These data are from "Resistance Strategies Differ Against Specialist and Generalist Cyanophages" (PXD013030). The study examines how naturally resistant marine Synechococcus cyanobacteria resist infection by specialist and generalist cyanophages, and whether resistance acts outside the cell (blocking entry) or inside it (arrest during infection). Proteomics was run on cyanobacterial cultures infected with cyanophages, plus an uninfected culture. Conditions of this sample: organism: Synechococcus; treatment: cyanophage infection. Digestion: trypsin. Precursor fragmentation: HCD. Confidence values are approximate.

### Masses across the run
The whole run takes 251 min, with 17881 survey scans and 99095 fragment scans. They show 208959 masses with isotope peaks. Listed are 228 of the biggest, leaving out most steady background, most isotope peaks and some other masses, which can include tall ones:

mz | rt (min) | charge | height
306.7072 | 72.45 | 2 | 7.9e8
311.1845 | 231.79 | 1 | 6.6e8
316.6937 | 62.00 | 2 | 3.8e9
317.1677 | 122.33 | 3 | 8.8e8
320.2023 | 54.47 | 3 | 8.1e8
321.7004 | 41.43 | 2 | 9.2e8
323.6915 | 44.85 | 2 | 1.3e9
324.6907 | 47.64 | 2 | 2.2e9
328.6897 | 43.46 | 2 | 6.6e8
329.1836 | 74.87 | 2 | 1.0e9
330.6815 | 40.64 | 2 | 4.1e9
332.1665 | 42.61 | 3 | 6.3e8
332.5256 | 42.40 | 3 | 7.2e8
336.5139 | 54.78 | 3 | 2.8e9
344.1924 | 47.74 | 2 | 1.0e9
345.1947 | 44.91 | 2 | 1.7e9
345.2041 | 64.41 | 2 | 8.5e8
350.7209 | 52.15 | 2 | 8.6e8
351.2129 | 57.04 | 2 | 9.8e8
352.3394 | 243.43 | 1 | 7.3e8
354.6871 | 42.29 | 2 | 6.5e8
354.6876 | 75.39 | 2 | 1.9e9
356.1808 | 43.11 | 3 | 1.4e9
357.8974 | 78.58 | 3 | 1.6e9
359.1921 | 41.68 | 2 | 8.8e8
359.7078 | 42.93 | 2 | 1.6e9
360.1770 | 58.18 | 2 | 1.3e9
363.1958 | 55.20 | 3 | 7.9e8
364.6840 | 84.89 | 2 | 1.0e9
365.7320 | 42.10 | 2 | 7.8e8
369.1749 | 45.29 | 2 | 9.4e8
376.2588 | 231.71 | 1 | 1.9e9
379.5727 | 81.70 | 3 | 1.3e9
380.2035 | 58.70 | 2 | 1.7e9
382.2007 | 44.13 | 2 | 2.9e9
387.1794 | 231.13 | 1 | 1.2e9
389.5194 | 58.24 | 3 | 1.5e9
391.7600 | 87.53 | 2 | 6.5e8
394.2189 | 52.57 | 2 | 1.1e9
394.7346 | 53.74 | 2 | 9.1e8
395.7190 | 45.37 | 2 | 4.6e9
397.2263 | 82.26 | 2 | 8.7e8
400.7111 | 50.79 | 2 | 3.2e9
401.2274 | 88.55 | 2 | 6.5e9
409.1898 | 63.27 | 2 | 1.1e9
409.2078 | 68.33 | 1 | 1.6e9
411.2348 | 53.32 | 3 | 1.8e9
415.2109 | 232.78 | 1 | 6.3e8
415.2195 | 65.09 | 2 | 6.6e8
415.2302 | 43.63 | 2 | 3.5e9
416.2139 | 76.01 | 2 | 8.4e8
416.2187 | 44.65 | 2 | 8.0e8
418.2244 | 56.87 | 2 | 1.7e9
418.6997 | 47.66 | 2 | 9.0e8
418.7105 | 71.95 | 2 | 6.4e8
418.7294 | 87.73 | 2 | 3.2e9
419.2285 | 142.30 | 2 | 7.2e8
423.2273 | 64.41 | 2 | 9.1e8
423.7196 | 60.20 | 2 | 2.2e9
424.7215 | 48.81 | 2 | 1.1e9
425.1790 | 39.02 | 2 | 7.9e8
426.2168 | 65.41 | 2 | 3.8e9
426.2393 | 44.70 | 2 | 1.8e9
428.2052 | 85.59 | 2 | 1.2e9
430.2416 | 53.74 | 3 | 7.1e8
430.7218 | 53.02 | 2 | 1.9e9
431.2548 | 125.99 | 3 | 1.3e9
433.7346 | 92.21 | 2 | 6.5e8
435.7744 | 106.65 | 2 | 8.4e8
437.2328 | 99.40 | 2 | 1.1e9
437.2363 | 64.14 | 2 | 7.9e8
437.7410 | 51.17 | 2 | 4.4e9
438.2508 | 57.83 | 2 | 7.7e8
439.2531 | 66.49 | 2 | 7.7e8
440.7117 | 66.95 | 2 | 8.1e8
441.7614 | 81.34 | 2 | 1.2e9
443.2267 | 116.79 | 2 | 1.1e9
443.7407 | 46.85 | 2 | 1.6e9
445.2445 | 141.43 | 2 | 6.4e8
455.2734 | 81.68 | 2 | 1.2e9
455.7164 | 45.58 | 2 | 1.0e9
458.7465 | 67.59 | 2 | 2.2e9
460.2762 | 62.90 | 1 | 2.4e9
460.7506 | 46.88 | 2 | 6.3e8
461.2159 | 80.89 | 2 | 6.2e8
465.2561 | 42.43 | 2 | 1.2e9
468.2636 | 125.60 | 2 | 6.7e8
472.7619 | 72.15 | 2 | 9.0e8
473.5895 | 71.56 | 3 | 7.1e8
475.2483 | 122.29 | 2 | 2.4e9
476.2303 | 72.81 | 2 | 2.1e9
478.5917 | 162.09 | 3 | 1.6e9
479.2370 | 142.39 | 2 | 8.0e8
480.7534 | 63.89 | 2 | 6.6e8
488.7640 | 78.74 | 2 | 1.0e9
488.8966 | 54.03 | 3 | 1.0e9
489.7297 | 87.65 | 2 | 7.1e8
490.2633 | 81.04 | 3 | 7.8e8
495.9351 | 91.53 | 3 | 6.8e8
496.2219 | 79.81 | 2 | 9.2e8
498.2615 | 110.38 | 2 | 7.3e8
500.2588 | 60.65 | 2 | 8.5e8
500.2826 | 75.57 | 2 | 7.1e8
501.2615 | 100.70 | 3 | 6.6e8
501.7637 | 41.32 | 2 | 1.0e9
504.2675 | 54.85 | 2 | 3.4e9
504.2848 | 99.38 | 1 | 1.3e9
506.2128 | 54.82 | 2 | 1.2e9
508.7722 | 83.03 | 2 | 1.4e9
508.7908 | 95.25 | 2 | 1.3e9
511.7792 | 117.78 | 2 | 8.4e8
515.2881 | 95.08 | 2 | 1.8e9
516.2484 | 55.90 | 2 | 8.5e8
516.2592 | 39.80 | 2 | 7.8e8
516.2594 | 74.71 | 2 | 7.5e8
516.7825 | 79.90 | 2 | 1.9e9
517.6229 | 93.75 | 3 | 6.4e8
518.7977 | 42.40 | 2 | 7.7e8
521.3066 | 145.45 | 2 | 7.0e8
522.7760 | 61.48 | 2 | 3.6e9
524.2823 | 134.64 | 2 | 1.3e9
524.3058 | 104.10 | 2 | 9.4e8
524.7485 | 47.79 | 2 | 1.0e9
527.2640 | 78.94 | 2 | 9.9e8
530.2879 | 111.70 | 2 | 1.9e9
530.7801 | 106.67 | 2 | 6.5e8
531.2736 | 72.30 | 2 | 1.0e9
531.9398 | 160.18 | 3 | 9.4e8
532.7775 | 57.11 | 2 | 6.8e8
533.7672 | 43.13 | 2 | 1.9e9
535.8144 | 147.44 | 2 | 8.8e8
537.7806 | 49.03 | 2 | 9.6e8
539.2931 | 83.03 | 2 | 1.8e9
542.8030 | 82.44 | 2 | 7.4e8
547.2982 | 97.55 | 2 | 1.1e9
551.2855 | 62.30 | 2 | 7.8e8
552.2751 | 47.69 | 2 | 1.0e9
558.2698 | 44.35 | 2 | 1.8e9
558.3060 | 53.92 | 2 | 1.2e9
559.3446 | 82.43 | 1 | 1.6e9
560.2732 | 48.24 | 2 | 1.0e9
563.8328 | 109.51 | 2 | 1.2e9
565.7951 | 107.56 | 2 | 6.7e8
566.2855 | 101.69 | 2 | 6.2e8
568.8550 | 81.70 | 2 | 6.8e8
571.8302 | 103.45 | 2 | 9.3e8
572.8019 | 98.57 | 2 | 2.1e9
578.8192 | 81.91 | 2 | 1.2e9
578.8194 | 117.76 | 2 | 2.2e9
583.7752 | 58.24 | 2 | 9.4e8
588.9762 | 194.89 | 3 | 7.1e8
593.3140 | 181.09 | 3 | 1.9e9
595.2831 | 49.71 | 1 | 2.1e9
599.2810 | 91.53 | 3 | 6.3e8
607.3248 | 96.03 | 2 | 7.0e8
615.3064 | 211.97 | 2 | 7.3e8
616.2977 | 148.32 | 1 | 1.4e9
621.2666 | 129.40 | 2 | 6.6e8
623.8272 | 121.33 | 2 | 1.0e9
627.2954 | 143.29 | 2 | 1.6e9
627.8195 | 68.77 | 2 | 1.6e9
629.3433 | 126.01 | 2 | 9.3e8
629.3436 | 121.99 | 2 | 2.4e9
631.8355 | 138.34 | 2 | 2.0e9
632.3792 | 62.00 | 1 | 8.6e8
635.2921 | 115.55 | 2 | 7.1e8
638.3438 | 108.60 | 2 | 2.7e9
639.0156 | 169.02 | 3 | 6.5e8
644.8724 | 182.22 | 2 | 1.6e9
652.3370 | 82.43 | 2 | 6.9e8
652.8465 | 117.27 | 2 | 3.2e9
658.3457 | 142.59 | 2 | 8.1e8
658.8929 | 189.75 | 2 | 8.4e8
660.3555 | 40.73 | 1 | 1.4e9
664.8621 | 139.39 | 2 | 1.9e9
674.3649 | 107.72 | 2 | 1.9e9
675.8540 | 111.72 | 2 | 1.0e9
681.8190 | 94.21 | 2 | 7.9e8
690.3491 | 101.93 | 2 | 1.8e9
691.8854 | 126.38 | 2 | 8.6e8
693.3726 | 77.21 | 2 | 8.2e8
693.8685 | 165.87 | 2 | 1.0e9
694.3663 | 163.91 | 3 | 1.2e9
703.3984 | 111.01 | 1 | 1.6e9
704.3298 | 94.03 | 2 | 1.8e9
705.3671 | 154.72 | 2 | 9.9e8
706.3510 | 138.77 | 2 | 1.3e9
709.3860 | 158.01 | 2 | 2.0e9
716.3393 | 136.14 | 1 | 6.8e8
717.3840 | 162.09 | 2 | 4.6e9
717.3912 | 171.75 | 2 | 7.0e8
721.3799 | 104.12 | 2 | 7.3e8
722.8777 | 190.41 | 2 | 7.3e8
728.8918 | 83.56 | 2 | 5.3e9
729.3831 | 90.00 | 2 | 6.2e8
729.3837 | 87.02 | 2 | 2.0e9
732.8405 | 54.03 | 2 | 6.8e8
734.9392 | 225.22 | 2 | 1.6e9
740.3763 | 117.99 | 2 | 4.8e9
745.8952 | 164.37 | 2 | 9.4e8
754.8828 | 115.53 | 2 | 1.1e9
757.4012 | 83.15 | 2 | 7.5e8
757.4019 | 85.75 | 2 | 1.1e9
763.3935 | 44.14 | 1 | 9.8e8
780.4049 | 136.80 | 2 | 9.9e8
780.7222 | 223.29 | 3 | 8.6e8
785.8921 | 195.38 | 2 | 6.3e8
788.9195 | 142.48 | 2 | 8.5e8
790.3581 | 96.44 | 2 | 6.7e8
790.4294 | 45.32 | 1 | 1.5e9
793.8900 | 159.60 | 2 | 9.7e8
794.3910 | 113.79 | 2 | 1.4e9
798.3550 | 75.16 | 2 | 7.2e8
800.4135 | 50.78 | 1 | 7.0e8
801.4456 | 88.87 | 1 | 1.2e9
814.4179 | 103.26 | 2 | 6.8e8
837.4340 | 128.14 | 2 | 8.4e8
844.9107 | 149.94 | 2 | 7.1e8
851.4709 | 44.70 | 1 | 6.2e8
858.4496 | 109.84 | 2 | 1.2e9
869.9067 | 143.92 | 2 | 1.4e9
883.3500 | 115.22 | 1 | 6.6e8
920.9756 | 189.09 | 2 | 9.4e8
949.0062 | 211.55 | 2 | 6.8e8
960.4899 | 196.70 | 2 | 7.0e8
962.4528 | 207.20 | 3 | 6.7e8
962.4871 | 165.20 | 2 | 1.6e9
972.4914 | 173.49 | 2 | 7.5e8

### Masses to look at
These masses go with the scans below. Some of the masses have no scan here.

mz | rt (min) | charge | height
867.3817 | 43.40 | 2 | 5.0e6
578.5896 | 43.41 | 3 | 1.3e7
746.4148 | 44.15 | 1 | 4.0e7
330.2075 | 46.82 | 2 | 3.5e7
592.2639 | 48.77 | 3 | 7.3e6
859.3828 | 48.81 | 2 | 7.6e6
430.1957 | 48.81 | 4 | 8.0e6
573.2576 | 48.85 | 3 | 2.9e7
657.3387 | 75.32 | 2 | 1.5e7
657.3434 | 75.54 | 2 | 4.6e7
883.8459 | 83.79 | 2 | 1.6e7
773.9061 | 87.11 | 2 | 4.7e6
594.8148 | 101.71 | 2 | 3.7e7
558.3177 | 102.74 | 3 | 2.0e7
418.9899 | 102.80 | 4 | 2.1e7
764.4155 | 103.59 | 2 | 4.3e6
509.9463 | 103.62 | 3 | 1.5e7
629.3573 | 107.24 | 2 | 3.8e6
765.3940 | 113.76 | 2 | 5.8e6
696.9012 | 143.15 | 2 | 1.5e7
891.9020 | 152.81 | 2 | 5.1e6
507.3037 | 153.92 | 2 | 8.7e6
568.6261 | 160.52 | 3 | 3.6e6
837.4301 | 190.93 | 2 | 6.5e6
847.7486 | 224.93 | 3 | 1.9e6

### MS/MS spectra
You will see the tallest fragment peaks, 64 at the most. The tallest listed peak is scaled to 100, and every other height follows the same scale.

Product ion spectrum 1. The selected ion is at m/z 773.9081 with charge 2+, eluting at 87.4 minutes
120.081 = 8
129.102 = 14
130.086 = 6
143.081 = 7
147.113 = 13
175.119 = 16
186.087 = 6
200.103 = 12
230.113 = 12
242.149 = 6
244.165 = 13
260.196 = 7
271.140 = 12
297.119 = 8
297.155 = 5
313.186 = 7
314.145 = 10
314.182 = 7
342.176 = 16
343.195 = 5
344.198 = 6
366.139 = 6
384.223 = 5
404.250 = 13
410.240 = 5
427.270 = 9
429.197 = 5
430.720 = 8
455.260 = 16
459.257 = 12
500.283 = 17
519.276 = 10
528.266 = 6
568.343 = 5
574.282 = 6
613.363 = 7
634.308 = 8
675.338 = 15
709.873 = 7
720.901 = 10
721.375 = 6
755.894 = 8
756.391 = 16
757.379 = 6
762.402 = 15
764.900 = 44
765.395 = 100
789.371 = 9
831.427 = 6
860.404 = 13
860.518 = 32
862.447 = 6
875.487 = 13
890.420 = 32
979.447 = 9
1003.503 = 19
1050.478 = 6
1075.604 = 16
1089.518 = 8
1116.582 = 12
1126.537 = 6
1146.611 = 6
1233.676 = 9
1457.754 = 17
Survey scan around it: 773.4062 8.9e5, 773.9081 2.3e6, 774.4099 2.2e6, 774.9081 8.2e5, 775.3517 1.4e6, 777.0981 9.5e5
Peak labels: y1 = 147.11, y2 = 260.20, y4 = 404.25, y5 = 519.28, y6 = 634.31, y7 = 762.40, y8 = 875.49, y10 = 1075.60, y12 = 1233.68, y14(2+) = 709.87, b2 = 186.09, b3 = 314.15, y1-H2O = 129.10, y1-NH3 = 130.09, b3-NH3 = 297.12, b11-NH3 = 1126.54, prec-H2O(2+) = 764.90, prec-NH3(2+) = 765.40
Likeliest peptide: QGQSASLIKDDGSIK - secure, 99%

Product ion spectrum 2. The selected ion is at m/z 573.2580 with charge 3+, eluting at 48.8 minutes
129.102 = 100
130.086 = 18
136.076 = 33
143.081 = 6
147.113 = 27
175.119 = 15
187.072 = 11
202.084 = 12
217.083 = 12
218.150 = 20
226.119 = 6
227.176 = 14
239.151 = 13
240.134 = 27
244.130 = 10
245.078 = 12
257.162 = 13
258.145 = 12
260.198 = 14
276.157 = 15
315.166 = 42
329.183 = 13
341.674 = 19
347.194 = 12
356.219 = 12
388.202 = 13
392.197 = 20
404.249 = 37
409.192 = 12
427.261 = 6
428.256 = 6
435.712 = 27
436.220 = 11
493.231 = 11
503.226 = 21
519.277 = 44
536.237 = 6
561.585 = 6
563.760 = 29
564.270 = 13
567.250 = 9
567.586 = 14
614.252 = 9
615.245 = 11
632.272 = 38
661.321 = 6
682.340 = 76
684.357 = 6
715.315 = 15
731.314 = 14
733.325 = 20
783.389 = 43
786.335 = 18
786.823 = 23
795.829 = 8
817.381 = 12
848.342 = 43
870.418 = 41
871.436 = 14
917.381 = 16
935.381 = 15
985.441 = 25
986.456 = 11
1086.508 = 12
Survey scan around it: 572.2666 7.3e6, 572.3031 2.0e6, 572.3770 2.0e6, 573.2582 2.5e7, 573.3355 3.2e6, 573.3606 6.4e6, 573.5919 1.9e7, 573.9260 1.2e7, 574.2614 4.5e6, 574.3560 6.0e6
Peak labels: y1 = 147.11, y2 = 276.16, y3 = 404.25, y4 = 519.28, y5 = 682.34, y5(2+) = 341.67, y6 = 783.39, y6(2+) = 392.20, y7 = 870.42, y7(2+) = 435.71, y8 = 985.44, y8(2+) = 493.23, y9 = 1086.51, y12(2+) = 731.31, b2 = 257.16, b3 = 388.20, b4 = 503.23, b5 = 632.27, b6 = 733.33, b7 = 848.34, b8 = 935.38, b13(2+) = 786.34, y1-H2O = 129.10, y1-NH3 = 130.09, y2-H2O = 258.15, y13-NH3(2+) = 786.82, b2-H2O = 239.15, b2-NH3 = 240.13, b5-H2O = 614.25, b5-NH3 = 615.25, b6-H2O = 715.32, b8-H2O = 917.38, prec-H2O(3+) = 567.25, prec-NH3(3+) = 567.59, internal TD = 217.08, internal DK = 244.13, internal DE = 245.08, internal YDKE = 536.24, imm(Y) = 136.08
Likeliest peptide: KQMDETDSTYDKEK - secure, 99%

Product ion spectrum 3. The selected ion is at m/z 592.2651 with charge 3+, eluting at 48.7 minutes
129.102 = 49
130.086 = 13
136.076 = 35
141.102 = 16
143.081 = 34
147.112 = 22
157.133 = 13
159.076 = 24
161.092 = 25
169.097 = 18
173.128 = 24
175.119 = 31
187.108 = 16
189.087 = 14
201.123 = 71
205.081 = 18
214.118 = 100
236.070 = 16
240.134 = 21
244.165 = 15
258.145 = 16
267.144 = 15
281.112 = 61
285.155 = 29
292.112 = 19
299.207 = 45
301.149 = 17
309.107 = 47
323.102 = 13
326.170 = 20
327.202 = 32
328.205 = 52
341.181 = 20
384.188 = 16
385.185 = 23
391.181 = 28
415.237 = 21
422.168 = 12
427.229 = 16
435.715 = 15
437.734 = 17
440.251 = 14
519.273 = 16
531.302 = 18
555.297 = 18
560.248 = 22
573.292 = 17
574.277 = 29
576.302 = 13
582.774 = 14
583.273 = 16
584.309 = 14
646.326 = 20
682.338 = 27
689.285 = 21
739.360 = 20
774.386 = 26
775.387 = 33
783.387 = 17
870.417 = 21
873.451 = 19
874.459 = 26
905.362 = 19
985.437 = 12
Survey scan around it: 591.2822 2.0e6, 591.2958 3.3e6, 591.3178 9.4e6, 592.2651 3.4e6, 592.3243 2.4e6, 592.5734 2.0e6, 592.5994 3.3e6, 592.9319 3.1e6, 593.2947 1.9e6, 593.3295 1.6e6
Peak labels: y1 = 147.11, y4 = 519.27, y5 = 682.34, y6 = 783.39, y7 = 870.42, y7(2+) = 435.72, y8 = 985.44, b4 = 560.25, b5 = 689.29, b7 = 905.36, y1-H2O = 129.10, y1-NH3 = 130.09, y2-H2O = 258.15, b2-NH3 = 240.13, imm(Y) = 136.08
Likeliest peptide: KQM[+57.0215]DETDSTYDKEK - outside chance, 35%; or KQMD[+57.0215]ETDSTYDKEK - outside chance, 30%
The doubt is over which residue is modified.

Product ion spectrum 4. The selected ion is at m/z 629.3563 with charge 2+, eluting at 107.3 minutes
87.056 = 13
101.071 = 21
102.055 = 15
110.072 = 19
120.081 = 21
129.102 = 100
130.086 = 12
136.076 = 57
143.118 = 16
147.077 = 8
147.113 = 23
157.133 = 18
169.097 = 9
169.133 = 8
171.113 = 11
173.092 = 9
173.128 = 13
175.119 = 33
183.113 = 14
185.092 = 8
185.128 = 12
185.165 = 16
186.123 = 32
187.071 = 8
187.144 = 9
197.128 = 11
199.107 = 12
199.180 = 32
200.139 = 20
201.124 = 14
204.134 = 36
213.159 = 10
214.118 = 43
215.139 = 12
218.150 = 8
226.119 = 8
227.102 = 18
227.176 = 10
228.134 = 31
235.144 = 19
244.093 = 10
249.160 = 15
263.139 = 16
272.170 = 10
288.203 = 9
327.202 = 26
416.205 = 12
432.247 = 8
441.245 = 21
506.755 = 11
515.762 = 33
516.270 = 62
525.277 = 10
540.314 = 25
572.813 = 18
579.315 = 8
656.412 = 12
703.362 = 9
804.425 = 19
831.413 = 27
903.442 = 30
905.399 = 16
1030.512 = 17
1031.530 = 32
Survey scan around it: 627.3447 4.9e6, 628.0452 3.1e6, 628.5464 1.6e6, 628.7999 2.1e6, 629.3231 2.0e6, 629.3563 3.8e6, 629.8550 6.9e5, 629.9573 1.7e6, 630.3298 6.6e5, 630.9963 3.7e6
Peak labels: y1 = 147.11, y2 = 204.13, y4 = 432.25, y8 = 903.44, y9 = 1031.53, y9(2+) = 516.27, y10(2+) = 572.81, b2 = 227.18, y1-H2O = 129.10, y1-NH3 = 130.09, y2-H2O = 186.12, a2 = 199.18, imm(Q) = 101.07
Likeliest peptide: LLKDQIDLDGK - secure, 99%

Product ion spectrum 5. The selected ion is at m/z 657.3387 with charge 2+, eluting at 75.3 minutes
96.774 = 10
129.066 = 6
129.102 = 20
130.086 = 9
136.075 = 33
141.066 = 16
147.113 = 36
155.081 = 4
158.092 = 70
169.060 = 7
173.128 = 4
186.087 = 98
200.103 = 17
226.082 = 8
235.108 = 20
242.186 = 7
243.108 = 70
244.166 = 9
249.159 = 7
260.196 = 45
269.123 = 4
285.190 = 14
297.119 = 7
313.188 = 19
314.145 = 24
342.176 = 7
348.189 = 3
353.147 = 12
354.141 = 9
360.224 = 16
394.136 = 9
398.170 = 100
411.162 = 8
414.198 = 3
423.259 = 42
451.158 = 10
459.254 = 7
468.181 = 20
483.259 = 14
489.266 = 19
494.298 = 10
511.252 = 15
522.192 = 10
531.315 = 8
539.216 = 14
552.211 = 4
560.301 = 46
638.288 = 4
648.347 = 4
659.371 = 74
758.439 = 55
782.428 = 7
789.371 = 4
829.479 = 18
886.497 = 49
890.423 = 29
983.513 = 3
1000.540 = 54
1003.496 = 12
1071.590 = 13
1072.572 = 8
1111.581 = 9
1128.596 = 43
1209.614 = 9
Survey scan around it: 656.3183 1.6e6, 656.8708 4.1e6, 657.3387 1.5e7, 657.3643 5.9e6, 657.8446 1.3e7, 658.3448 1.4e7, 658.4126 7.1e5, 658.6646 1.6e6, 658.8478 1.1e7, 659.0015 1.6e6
Peak labels: y1 = 147.11, y3 = 360.22, y4 = 489.27, y5 = 560.30, y6 = 659.37, y7 = 758.44, y8 = 829.48, y9 = 886.50, y10 = 1000.54, y12 = 1128.60, b2 = 186.09, b3 = 243.11, b4 = 314.15, y1-H2O = 129.10, y1-NH3 = 130.09, y10-NH3 = 983.51, y12-NH3 = 1111.58, b2-NH3 = 169.06, b3-NH3 = 226.08, b4-NH3 = 297.12, b5-NH3 = 411.16, b6-NH3 = 468.18, b7-NH3 = 539.22, b8-NH3 = 638.29, a2 = 158.09, internal AG = 129.07, internal AGA = 200.10, internal NGAV = 342.18, internal VAEN = 414.20
Likeliest peptide: NAGANGAVVAENVK - probable, 90%

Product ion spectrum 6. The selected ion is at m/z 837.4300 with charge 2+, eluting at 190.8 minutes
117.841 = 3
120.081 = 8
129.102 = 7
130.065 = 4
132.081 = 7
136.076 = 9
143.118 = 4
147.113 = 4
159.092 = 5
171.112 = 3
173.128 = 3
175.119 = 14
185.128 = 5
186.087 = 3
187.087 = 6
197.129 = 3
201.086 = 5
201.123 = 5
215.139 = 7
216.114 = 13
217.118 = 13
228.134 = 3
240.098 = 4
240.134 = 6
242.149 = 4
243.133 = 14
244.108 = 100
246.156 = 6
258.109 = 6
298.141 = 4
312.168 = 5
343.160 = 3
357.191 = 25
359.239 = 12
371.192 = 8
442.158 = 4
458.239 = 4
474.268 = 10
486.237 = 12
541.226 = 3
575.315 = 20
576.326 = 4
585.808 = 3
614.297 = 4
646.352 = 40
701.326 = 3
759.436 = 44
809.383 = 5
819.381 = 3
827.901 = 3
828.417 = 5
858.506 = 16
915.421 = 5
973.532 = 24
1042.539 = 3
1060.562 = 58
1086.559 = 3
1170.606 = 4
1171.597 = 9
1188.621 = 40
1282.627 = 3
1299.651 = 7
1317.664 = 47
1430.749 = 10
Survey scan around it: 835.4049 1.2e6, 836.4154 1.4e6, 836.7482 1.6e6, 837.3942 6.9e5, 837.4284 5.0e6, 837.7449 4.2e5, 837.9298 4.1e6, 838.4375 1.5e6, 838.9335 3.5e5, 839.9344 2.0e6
Peak labels: y1 = 175.12, y2 = 246.16, y3 = 359.24, y4 = 474.27, y5 = 575.32, y6 = 646.35, y7 = 759.44, y8 = 858.51, y9 = 973.53, y10 = 1060.56, y11 = 1188.62, y12 = 1317.66, y13 = 1430.75, b2 = 244.11, b3 = 357.19, b4 = 486.24, b5 = 614.30, b6 = 701.33, b8 = 915.42, y11-H2O = 1170.61, y11-NH3 = 1171.60, y11-H2O(2+) = 585.81, y12-H2O = 1299.65, a2 = 216.11, a4 = 458.24, prec-H2O(2+) = 828.42, internal LA = 185.13, internal IE-CO = 215.14, internal EQ-H2O = 240.10, internal IE = 243.13, internal EQ = 258.11, internal IEQ = 371.19, imm(W) = 159.09
Likeliest peptide: GWIEQSDVLATDLAR - secure, 99%

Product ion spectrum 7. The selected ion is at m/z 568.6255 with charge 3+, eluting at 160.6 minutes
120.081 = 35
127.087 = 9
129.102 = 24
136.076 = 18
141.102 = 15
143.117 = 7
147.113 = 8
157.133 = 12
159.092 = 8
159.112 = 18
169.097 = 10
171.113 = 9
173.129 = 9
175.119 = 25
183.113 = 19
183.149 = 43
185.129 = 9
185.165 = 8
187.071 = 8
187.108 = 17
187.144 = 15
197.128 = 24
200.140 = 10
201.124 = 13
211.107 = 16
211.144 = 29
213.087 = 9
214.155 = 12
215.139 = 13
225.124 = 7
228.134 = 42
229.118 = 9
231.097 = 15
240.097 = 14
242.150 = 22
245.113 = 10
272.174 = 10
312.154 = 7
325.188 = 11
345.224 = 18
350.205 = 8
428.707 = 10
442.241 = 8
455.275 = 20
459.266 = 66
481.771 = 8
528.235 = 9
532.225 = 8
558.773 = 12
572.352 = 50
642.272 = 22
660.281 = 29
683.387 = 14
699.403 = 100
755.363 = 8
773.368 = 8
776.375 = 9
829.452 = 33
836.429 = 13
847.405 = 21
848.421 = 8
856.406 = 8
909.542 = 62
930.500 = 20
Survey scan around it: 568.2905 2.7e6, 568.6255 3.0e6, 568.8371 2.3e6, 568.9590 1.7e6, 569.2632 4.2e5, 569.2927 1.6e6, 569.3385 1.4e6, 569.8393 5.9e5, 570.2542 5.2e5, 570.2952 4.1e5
Peak labels: y1 = 175.12, y3 = 345.22, y4 = 459.27, y5 = 572.35, y7 = 829.45, y8 = 930.50, b2 = 242.15, b6 = 660.28, b7 = 773.37, y4-NH3 = 442.24, y6-NH3 = 683.39, b2-NH3 = 225.12, b3-NH3 = 312.15, b5-NH3 = 528.24, b6-H2O = 642.27, b7-H2O = 755.36, b8-H2O = 856.41, a2 = 214.16
Likeliest peptide: QLSDTDITEQINGLR at M+1 - secure, 99%

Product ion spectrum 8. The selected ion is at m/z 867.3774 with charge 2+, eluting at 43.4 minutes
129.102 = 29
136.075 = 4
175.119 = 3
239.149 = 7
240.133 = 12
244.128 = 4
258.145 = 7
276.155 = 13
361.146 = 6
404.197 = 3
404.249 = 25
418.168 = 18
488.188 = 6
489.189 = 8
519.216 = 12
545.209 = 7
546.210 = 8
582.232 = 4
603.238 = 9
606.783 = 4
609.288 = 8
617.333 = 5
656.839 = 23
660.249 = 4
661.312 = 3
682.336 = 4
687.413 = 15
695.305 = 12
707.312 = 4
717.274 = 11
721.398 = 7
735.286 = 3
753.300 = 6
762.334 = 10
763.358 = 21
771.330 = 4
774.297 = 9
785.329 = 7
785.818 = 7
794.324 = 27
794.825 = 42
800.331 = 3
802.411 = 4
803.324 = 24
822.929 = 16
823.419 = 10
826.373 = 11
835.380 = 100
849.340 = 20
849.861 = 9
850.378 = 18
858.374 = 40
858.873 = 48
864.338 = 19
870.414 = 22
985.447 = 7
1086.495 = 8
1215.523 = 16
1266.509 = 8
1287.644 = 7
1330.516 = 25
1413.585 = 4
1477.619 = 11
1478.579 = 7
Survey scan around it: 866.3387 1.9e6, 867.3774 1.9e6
Against scan 2, the neutral mass is about 15.99 Da heavier. The peaks in common include that scan's y2, y3, y5, y7, y8 and y9. Shifted by that mass, divided by the ion's charge: that scan's b3 to 404.20, b4 to 519.22, b7 to 864.34, b13(2+) to 794.32.
Peak labels: y2 = 276.16, y3 = 404.25, y5 = 682.34, y7 = 870.41, y8 = 985.45, y9 = 1086.50, y10 = 1215.52, y12 = 1477.62, y13(2+) = 803.32, b3 = 404.20, b4 = 519.22, b7 = 864.34, b11 = 1330.52, b13(2+) = 794.32, y1-H2O = 129.10, y2-H2O = 258.15, y13-CH4SO(2+) = 771.33, y13-NH3(2+) = 794.83, b2-H2O = 239.15, b2-NH3 = 240.13, b11-CH4SO = 1266.51, b13-H2O(2+) = 785.33, b13-NH3(2+) = 785.82, prec-CH4SO(2+) = 835.38, prec-H2O(2+) = 858.37, prec-NH3(2+) = 858.87, internal DK = 244.13, imm(Y) = 136.08
Likeliest peptide: KQM[+15.9949]DETDSTYDKEK - secure, 99%

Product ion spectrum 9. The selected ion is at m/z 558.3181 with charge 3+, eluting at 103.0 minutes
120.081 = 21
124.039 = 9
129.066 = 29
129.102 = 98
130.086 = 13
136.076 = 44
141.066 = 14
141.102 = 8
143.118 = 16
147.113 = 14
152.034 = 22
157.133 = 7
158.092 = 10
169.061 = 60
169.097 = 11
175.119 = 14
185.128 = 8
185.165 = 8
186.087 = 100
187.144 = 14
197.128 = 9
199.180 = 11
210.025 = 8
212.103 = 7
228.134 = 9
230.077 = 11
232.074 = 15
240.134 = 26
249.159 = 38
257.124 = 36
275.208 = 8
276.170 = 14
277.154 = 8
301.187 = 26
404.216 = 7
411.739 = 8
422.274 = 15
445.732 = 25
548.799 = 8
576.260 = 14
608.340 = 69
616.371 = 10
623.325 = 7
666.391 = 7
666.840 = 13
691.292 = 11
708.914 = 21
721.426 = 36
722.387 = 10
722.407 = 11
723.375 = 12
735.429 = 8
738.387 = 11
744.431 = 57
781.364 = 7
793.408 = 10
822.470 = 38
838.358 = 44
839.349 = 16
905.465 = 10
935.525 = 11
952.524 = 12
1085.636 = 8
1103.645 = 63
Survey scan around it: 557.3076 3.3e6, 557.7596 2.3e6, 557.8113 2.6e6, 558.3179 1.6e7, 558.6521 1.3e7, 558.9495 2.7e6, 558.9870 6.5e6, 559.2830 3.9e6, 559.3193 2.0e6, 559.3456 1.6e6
Peak labels: y1 = 147.11, y2 = 275.21, y3 = 422.27, y5 = 608.34, y6 = 721.43, y7 = 822.47, y7(2+) = 411.74, y10 = 1103.65, y11(2+) = 616.37, y13(2+) = 708.91, y14(2+) = 744.43, b2 = 186.09, b3 = 257.12, b8 = 738.39, b10 = 952.52, y1-H2O = 129.10, y1-NH3 = 130.09, y10-H2O = 1085.64, y14-H2O(2+) = 735.43, b2-NH3 = 169.06, a2 = 158.09, internal AG = 129.07, internal PA-CO = 141.10, internal AL-CO = 157.13, internal PA = 169.10, internal AL = 185.13, internal FK = 276.17, imm(F) = 120.08
Likeliest peptide: GQAGQKPALTIGEFKK - secure, 99%

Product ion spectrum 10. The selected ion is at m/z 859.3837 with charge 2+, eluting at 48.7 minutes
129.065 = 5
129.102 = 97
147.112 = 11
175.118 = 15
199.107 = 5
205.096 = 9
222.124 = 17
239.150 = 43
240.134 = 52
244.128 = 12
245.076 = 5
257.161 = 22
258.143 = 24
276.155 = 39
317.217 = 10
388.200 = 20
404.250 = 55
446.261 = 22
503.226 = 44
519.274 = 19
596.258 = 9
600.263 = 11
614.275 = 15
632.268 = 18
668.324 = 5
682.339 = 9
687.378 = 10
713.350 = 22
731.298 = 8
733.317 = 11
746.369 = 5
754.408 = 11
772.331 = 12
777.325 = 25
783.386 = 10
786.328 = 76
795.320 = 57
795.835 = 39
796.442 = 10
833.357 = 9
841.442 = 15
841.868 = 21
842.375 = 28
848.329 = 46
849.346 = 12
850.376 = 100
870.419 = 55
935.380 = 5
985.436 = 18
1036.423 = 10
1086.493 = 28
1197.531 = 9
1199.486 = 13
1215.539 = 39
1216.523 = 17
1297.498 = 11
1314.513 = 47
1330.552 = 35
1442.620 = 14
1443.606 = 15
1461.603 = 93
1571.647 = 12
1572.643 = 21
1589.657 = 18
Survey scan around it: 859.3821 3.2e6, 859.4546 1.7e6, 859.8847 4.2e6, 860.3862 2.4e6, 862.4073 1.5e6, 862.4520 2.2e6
Same neutral mass as scan 2, in a different charge state and at about the same time. Recurring here: that scan's y3, y4, y5, y6, y7, y8, y9 and y12(2+).
Peak labels: y1 = 147.11, y2 = 276.16, y3 = 404.25, y4 = 519.27, y5 = 682.34, y6 = 783.39, y7 = 870.42, y8 = 985.44, y9 = 1086.49, y10 = 1215.54, y11 = 1330.55, y12 = 1461.60, y12(2+) = 731.30, y13 = 1589.66, b2 = 257.16, b3 = 388.20, b4 = 503.23, b5 = 632.27, b6 = 733.32, b8 = 935.38, b9 = 1036.42, b10 = 1199.49, b11 = 1314.51, b12 = 1442.62, b13 = 1571.65, b13(2+) = 786.33, y1-H2O = 129.10, y2-H2O = 258.14, y10-H2O = 1197.53, y12-H2O = 1443.61, y13-NH3 = 1572.64, b2-H2O = 239.15, b2-NH3 = 240.13, b11-NH3 = 1297.50, b13-H2O(2+) = 777.33, prec-H2O(2+) = 850.38, internal DK = 244.13, internal DE = 245.08
Likeliest peptide: KQMDETDSTYDKEK - secure, 99%

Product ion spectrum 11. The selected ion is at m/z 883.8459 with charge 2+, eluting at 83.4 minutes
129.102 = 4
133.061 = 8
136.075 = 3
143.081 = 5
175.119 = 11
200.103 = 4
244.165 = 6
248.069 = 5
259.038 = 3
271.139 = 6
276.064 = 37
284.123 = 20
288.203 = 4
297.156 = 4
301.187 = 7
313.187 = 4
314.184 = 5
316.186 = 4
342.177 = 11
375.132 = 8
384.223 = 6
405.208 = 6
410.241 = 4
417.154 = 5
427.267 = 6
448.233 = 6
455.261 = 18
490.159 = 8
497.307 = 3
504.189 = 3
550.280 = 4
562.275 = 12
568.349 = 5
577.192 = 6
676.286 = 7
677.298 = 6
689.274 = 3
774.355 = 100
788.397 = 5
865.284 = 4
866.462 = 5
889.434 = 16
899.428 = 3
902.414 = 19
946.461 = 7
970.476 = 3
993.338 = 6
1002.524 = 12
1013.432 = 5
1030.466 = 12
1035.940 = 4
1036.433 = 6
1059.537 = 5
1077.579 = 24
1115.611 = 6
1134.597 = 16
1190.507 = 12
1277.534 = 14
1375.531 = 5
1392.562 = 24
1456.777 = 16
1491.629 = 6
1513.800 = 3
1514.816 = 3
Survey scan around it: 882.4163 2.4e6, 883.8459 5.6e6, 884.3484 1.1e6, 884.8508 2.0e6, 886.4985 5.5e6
Peak labels: y1 = 175.12, y2 = 288.20, y3 = 448.23, y4 = 562.28, y5 = 677.30, y6 = 774.36, y7 = 902.41, y8 = 1030.47, y9 = 1190.51, y10 = 1277.53, y11 = 1392.56, y12 = 1491.63, b2 = 276.06, b3 = 375.13, b4 = 490.16, b5 = 577.19, b7 = 865.28, b8 = 993.34, y11-NH3 = 1375.53, a2 = 248.07, internal C[+57.0215]QQ = 417.15, internal SC[+57.0215]QQ = 504.19
Likeliest peptide: DC[+57.0215]VDSC[+57.0215]QQPDNC[+57.0215]LR - secure, 99%

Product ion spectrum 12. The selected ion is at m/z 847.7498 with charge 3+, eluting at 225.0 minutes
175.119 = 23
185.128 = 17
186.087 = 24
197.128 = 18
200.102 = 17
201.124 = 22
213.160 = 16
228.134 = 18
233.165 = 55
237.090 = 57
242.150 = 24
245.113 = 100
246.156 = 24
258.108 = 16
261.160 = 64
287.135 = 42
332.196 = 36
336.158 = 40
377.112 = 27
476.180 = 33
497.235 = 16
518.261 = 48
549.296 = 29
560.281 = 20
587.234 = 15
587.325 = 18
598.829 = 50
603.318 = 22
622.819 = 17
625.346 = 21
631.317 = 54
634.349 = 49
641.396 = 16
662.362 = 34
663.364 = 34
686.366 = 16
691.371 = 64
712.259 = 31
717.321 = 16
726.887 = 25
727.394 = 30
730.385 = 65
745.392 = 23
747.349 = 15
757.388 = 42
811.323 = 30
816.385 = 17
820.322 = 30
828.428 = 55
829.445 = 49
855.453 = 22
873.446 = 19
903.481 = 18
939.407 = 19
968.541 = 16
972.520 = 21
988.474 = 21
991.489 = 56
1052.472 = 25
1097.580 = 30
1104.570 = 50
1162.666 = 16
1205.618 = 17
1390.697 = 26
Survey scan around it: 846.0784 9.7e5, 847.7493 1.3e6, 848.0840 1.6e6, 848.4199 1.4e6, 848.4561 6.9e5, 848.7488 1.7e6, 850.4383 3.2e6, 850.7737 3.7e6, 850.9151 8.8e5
Peak labels: y2 = 237.09, y3 = 336.16, y7 = 712.26, y10 = 1052.47, b2 = 261.16, b3 = 332.20, b5 = 518.26, b8 = 757.39, b9 = 828.43, b10 = 991.49, b11 = 1104.57, b12 = 1205.62, b14 = 1390.70, y10-CH4SO = 988.47, a2 = 233.17, internal AAD = 258.11, internal TGQ = 287.14, internal DGGM[+15.9949] = 377.11
Likeliest peptide: FLAADPAAAYITGQVLQVDGGM[+15.9949]VM[+15.9949]A - secure, 99%

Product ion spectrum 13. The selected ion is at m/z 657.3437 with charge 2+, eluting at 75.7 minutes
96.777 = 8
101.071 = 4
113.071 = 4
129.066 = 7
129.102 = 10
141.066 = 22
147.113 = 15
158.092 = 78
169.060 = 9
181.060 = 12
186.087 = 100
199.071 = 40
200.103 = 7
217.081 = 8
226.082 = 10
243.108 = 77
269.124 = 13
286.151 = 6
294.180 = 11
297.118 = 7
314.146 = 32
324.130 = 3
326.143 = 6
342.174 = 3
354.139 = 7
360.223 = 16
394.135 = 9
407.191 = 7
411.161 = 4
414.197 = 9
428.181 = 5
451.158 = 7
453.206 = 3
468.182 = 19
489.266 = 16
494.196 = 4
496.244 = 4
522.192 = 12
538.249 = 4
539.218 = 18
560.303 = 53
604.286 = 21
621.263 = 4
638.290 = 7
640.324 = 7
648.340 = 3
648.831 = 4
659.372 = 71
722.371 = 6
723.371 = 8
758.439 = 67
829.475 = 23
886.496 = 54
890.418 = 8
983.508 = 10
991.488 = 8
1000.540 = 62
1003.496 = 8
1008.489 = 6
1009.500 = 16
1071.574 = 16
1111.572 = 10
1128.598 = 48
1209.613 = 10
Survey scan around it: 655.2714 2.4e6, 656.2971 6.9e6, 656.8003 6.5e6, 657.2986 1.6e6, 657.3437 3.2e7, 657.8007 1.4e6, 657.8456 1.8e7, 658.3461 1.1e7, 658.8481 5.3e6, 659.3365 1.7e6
Same precursor as scan 5 and at about the same time. Shared peaks include that scan's y4, y5, y6, y7, y8, y9, y10 and y12.
Peak labels: y1 = 147.11, y3 = 360.22, y4 = 489.27, y5 = 560.30, y6 = 659.37, y7 = 758.44, y8 = 829.48, y9 = 886.50, y10 = 1000.54, y11 = 1071.57, y12 = 1128.60, b2 = 186.09, b3 = 243.11, b4 = 314.15, y1-H2O = 129.10, y10-NH3 = 983.51, y12-NH3 = 1111.57, b2-NH3 = 169.06, b3-NH3 = 226.08, b4-NH3 = 297.12, b5-NH3 = 411.16, b6-NH3 = 468.18, b7-NH3 = 539.22, b8-NH3 = 638.29, a2 = 158.09, a4 = 286.15, prec-H2O(2+) = 648.34, prec-NH3(2+) = 648.83, internal AG-CO = 101.07, internal AG = 129.07, internal AGA = 200.10, internal NGAV = 342.17, internal VAEN = 414.20
Likeliest peptide: NAGANGAVVAENVK - secure, 99%

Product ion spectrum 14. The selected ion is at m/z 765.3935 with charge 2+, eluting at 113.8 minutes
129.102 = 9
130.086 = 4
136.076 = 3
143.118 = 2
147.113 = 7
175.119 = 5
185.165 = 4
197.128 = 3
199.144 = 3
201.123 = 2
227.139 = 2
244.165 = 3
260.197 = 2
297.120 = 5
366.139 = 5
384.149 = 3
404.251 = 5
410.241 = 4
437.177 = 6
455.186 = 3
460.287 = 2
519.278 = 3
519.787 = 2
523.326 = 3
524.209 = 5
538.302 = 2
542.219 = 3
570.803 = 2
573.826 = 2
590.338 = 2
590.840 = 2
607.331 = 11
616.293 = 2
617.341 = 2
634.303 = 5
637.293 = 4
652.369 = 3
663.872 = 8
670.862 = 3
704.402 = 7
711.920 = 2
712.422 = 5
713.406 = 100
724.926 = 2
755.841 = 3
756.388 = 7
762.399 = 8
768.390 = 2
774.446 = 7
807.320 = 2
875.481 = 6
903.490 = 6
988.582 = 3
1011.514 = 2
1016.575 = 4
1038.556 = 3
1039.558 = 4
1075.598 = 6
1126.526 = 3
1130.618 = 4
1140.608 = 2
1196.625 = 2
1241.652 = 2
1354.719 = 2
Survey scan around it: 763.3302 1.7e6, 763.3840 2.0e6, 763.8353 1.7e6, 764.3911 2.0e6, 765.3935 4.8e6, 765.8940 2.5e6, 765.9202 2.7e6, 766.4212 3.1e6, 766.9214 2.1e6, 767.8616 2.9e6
Against scan 1, this peptide measures about 17.03 Da lighter. Shared peaks include scan 1's y1, y2, y4, y5, y6, y7, y8 and y10. Moved by the same mass: scan 1's b3 to 297.12.
Peak labels: y1 = 147.11, y2 = 260.20, y4 = 404.25, y5 = 519.28, y6 = 634.30, y7 = 762.40, y8 = 875.48, y9 = 988.58, y10 = 1075.60, y10(2+) = 538.30, y11(2+) = 573.83, y12(2+) = 617.34, b3 = 297.12, b4 = 384.15, b5 = 455.19, b6 = 542.22, b8 = 768.39, b10 = 1011.51, b11 = 1126.53, y1-H2O = 129.10, y1-NH3 = 130.09, y6-H2O = 616.29, b4-H2O = 366.14, b5-H2O = 437.18, b6-H2O = 524.21, b7-H2O = 637.29, prec-H2O(2+) = 756.39
Likeliest peptide: [-17.0265]-QGQSASLIKDDGSIK - secure, 99%

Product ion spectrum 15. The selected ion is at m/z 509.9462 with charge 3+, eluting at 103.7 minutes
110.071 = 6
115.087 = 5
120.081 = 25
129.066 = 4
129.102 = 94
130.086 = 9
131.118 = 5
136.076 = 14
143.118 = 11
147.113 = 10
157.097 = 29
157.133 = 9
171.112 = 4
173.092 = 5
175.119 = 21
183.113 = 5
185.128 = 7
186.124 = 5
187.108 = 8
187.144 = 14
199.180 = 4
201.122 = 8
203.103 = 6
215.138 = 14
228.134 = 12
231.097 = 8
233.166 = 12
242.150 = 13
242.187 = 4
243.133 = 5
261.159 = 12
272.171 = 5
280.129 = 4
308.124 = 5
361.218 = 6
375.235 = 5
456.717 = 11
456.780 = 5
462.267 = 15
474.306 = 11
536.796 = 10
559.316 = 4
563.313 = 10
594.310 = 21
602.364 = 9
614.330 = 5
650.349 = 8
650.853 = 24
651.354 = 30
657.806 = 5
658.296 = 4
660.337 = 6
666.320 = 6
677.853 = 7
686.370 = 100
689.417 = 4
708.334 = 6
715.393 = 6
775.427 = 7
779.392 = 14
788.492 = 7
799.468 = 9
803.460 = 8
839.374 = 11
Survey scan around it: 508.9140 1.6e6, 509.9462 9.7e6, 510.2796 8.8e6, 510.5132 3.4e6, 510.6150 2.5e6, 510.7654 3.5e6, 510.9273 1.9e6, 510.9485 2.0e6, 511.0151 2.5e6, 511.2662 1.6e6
Peak labels: y1 = 175.12, y3 = 361.22, y4 = 474.31, y5 = 602.36, y9(2+) = 536.80, y10(2+) = 594.31, y11(2+) = 650.85, y12(2+) = 686.37, b2 = 157.10, b3 = 228.13, y12-NH3(2+) = 677.85, a2 = 129.10, internal VA-CO = 143.12, internal AL-CO = 157.13, internal VA = 171.11, internal LS-H2O = 183.11, internal AL = 185.13, internal SV = 187.11, internal LS = 201.12, internal QL = 242.15, y11(2+) 13C = 651.35
Likeliest peptide: GVALDRDQAQLSVR - secure, 99%

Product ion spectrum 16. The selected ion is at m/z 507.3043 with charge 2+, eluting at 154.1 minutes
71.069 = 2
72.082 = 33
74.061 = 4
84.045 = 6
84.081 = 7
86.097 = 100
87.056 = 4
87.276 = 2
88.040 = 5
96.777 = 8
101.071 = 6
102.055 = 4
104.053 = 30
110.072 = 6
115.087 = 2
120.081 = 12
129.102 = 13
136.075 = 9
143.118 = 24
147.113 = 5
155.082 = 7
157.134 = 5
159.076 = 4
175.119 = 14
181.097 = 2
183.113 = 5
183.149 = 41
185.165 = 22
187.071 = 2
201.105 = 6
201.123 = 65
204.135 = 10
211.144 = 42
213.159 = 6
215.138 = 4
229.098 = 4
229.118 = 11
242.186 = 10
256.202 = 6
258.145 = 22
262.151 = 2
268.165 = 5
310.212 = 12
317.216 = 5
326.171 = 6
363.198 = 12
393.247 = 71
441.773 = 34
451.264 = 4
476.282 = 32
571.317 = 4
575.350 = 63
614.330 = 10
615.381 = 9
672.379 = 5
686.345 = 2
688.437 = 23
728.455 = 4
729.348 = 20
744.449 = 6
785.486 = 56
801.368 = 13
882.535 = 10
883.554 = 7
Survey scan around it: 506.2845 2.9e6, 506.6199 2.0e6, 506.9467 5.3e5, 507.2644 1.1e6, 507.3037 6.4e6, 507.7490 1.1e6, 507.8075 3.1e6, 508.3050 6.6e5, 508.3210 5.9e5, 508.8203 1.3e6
Peak labels: y1 = 175.12, y2 = 262.15, y3 = 363.20, y4 = 476.28, y5 = 575.35, y6 = 688.44, y7 = 785.49, y7(2+) = 393.25, b2 = 229.12, b3 = 326.17, a1 = 88.04, a2 = 201.12, internal LP-CO = 183.15, internal LV-CO = 185.17, internal LP = 211.14, internal LV = 213.16, internal LT = 215.14, internal PLV = 310.21, imm(V) = 72.08, imm(T) = 74.06, imm(L/I) = 86.10
Likeliest peptide: DLPLVLTSR - secure, 99%

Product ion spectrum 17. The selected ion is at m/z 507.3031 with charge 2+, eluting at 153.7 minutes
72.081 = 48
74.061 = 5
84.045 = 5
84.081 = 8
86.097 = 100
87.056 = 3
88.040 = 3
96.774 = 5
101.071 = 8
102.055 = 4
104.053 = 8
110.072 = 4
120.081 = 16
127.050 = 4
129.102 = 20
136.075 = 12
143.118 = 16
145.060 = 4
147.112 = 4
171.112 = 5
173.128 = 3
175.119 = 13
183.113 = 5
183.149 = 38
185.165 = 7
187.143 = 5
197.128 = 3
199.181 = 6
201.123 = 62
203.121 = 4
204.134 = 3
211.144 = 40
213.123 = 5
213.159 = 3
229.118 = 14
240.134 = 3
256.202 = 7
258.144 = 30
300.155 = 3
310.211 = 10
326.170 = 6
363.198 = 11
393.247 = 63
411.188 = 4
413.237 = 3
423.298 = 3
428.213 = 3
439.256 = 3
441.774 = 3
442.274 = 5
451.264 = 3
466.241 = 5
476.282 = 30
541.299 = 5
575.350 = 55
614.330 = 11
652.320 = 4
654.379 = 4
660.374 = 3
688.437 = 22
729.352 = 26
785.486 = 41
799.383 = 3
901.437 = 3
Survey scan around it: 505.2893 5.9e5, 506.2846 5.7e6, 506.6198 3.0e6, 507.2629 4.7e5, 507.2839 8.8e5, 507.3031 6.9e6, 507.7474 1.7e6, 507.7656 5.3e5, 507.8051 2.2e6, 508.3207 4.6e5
Same precursor as scan 16 and at about the same time. Shared peaks include that scan's b3, y1, y3, y4, y5, y6, y7 and y7(2+).
Peak labels: y1 = 175.12, y3 = 363.20, y4 = 476.28, y5 = 575.35, y6 = 688.44, y7 = 785.49, y7(2+) = 393.25, b2 = 229.12, b3 = 326.17, b4 = 439.26, a1 = 88.04, a2 = 201.12, internal LP-CO = 183.15, internal LV-CO = 185.17, internal LP = 211.14, internal LV = 213.16, internal PLV = 310.21, internal LPLV = 423.30, imm(V) = 72.08, imm(T) = 74.06, imm(L/I) = 86.10
Likeliest peptide: DLPLVLTSR - secure, 99%

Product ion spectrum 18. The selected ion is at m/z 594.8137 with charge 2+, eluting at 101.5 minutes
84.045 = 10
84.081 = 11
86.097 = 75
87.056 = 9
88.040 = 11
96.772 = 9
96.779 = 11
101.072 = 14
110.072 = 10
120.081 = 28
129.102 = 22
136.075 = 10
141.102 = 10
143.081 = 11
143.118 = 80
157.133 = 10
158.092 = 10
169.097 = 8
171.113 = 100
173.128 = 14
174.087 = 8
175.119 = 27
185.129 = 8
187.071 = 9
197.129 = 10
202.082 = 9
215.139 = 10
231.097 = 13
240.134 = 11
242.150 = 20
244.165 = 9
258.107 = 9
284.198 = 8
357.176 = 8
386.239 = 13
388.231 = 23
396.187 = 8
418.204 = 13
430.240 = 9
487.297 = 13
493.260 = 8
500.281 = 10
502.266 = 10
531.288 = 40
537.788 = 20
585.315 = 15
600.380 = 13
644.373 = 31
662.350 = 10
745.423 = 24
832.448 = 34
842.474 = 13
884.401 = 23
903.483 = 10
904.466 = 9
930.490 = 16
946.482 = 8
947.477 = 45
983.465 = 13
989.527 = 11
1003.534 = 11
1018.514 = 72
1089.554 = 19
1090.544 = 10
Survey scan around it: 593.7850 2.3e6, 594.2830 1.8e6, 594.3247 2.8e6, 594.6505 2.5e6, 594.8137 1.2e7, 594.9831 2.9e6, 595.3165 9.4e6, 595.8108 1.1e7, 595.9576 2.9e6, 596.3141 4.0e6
Peak labels: y1 = 175.12, y3 = 418.20, y4 = 531.29, y5 = 644.37, y6 = 745.42, y7 = 832.45, y8 = 947.48, y9 = 1018.51, y10 = 1089.55, b2 = 171.11, b3 = 242.15, b4 = 357.18, y1-NH3 = 158.09, a2 = 143.12, internal AA = 143.08, internal AD = 187.07, internal TI-H2O = 197.13, internal TI = 215.14, internal AAD = 258.11, imm(E-H2O) = 84.05, imm(L/I) = 86.10, imm(N) = 87.06, imm(D) = 88.04
Likeliest peptide: VAADSTILNER - secure, 99%

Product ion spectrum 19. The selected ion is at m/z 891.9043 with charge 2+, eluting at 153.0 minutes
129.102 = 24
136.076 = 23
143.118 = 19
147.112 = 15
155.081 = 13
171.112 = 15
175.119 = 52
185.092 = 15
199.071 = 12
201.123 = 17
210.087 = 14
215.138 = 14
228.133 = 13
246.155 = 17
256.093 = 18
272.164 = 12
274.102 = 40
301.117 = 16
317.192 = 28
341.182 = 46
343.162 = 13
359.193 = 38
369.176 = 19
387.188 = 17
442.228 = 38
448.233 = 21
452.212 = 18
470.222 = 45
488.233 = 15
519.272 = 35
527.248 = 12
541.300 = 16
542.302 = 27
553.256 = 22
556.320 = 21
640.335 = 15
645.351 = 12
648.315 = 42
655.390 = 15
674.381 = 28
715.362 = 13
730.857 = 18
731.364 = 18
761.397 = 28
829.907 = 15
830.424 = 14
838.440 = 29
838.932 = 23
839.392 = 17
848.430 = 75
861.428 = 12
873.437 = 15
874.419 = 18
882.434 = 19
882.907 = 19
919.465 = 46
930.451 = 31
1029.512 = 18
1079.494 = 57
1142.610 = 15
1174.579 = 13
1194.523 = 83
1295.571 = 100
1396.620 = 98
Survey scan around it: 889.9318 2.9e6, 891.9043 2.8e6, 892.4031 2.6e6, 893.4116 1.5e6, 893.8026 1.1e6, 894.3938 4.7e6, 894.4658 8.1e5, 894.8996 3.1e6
Peak labels: y1 = 175.12, y2 = 246.16, y3 = 317.19, y4 = 448.23, y5 = 519.27, y6 = 648.32, y7 = 761.40, y8 = 848.43, y9 = 919.47, y10 = 1079.49, y11 = 1194.52, y12 = 1295.57, y13 = 1396.62, b3 = 274.10, b4 = 387.19, b5 = 488.23, y8-H2O = 830.42, b2-H2O = 199.07, b3-H2O = 256.09, b4-H2O = 369.18, b5-H2O = 470.22, a4 = 359.19, internal GL-CO = 143.12, internal GL = 171.11, internal SL = 201.12, internal LT = 215.14
Likeliest peptide: ESGLTTDC[+57.0215]ASLEAMAAR - secure, 99%

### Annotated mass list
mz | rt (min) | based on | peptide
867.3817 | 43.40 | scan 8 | KQM[+15.9949]DETDSTYDKEK
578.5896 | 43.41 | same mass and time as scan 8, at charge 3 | KQM[+15.9949]DETDSTYDKEK
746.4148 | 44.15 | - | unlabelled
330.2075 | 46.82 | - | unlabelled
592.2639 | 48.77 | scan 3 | KQM[+57.0215]DETDSTYDKEK (only a guess)
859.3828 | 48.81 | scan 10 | KQMDETDSTYDKEK
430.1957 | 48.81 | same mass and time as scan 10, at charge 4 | KQMDETDSTYDKEK
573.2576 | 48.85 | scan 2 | KQMDETDSTYDKEK
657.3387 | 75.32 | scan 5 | NAGANGAVVAENVK
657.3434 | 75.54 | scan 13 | NAGANGAVVAENVK
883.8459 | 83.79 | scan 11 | DC[+57.0215]VDSC[+57.0215]QQPDNC[+57.0215]LR
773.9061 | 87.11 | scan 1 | QGQSASLIKDDGSIK
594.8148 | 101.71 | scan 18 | VAADSTILNER
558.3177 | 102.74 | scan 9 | GQAGQKPALTIGEFKK
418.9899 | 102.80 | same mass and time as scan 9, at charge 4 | GQAGQKPALTIGEFKK
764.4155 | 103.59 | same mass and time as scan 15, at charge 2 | GVALDRDQAQLSVR
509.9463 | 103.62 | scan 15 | GVALDRDQAQLSVR
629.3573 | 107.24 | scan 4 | LLKDQIDLDGK
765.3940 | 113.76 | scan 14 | [-17.0265]-QGQSASLIKDDGSIK
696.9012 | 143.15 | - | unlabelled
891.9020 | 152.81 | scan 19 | ESGLTTDC[+57.0215]ASLEAMAAR
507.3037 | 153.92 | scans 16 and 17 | DLPLVLTSR
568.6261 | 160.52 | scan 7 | QLSDTDITEQINGLR at M+1
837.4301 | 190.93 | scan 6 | GWIEQSDVLATDLAR
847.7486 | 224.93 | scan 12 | FLAADPAAAYITGQVLQVDGGM[+15.9949]VM[+15.9949]A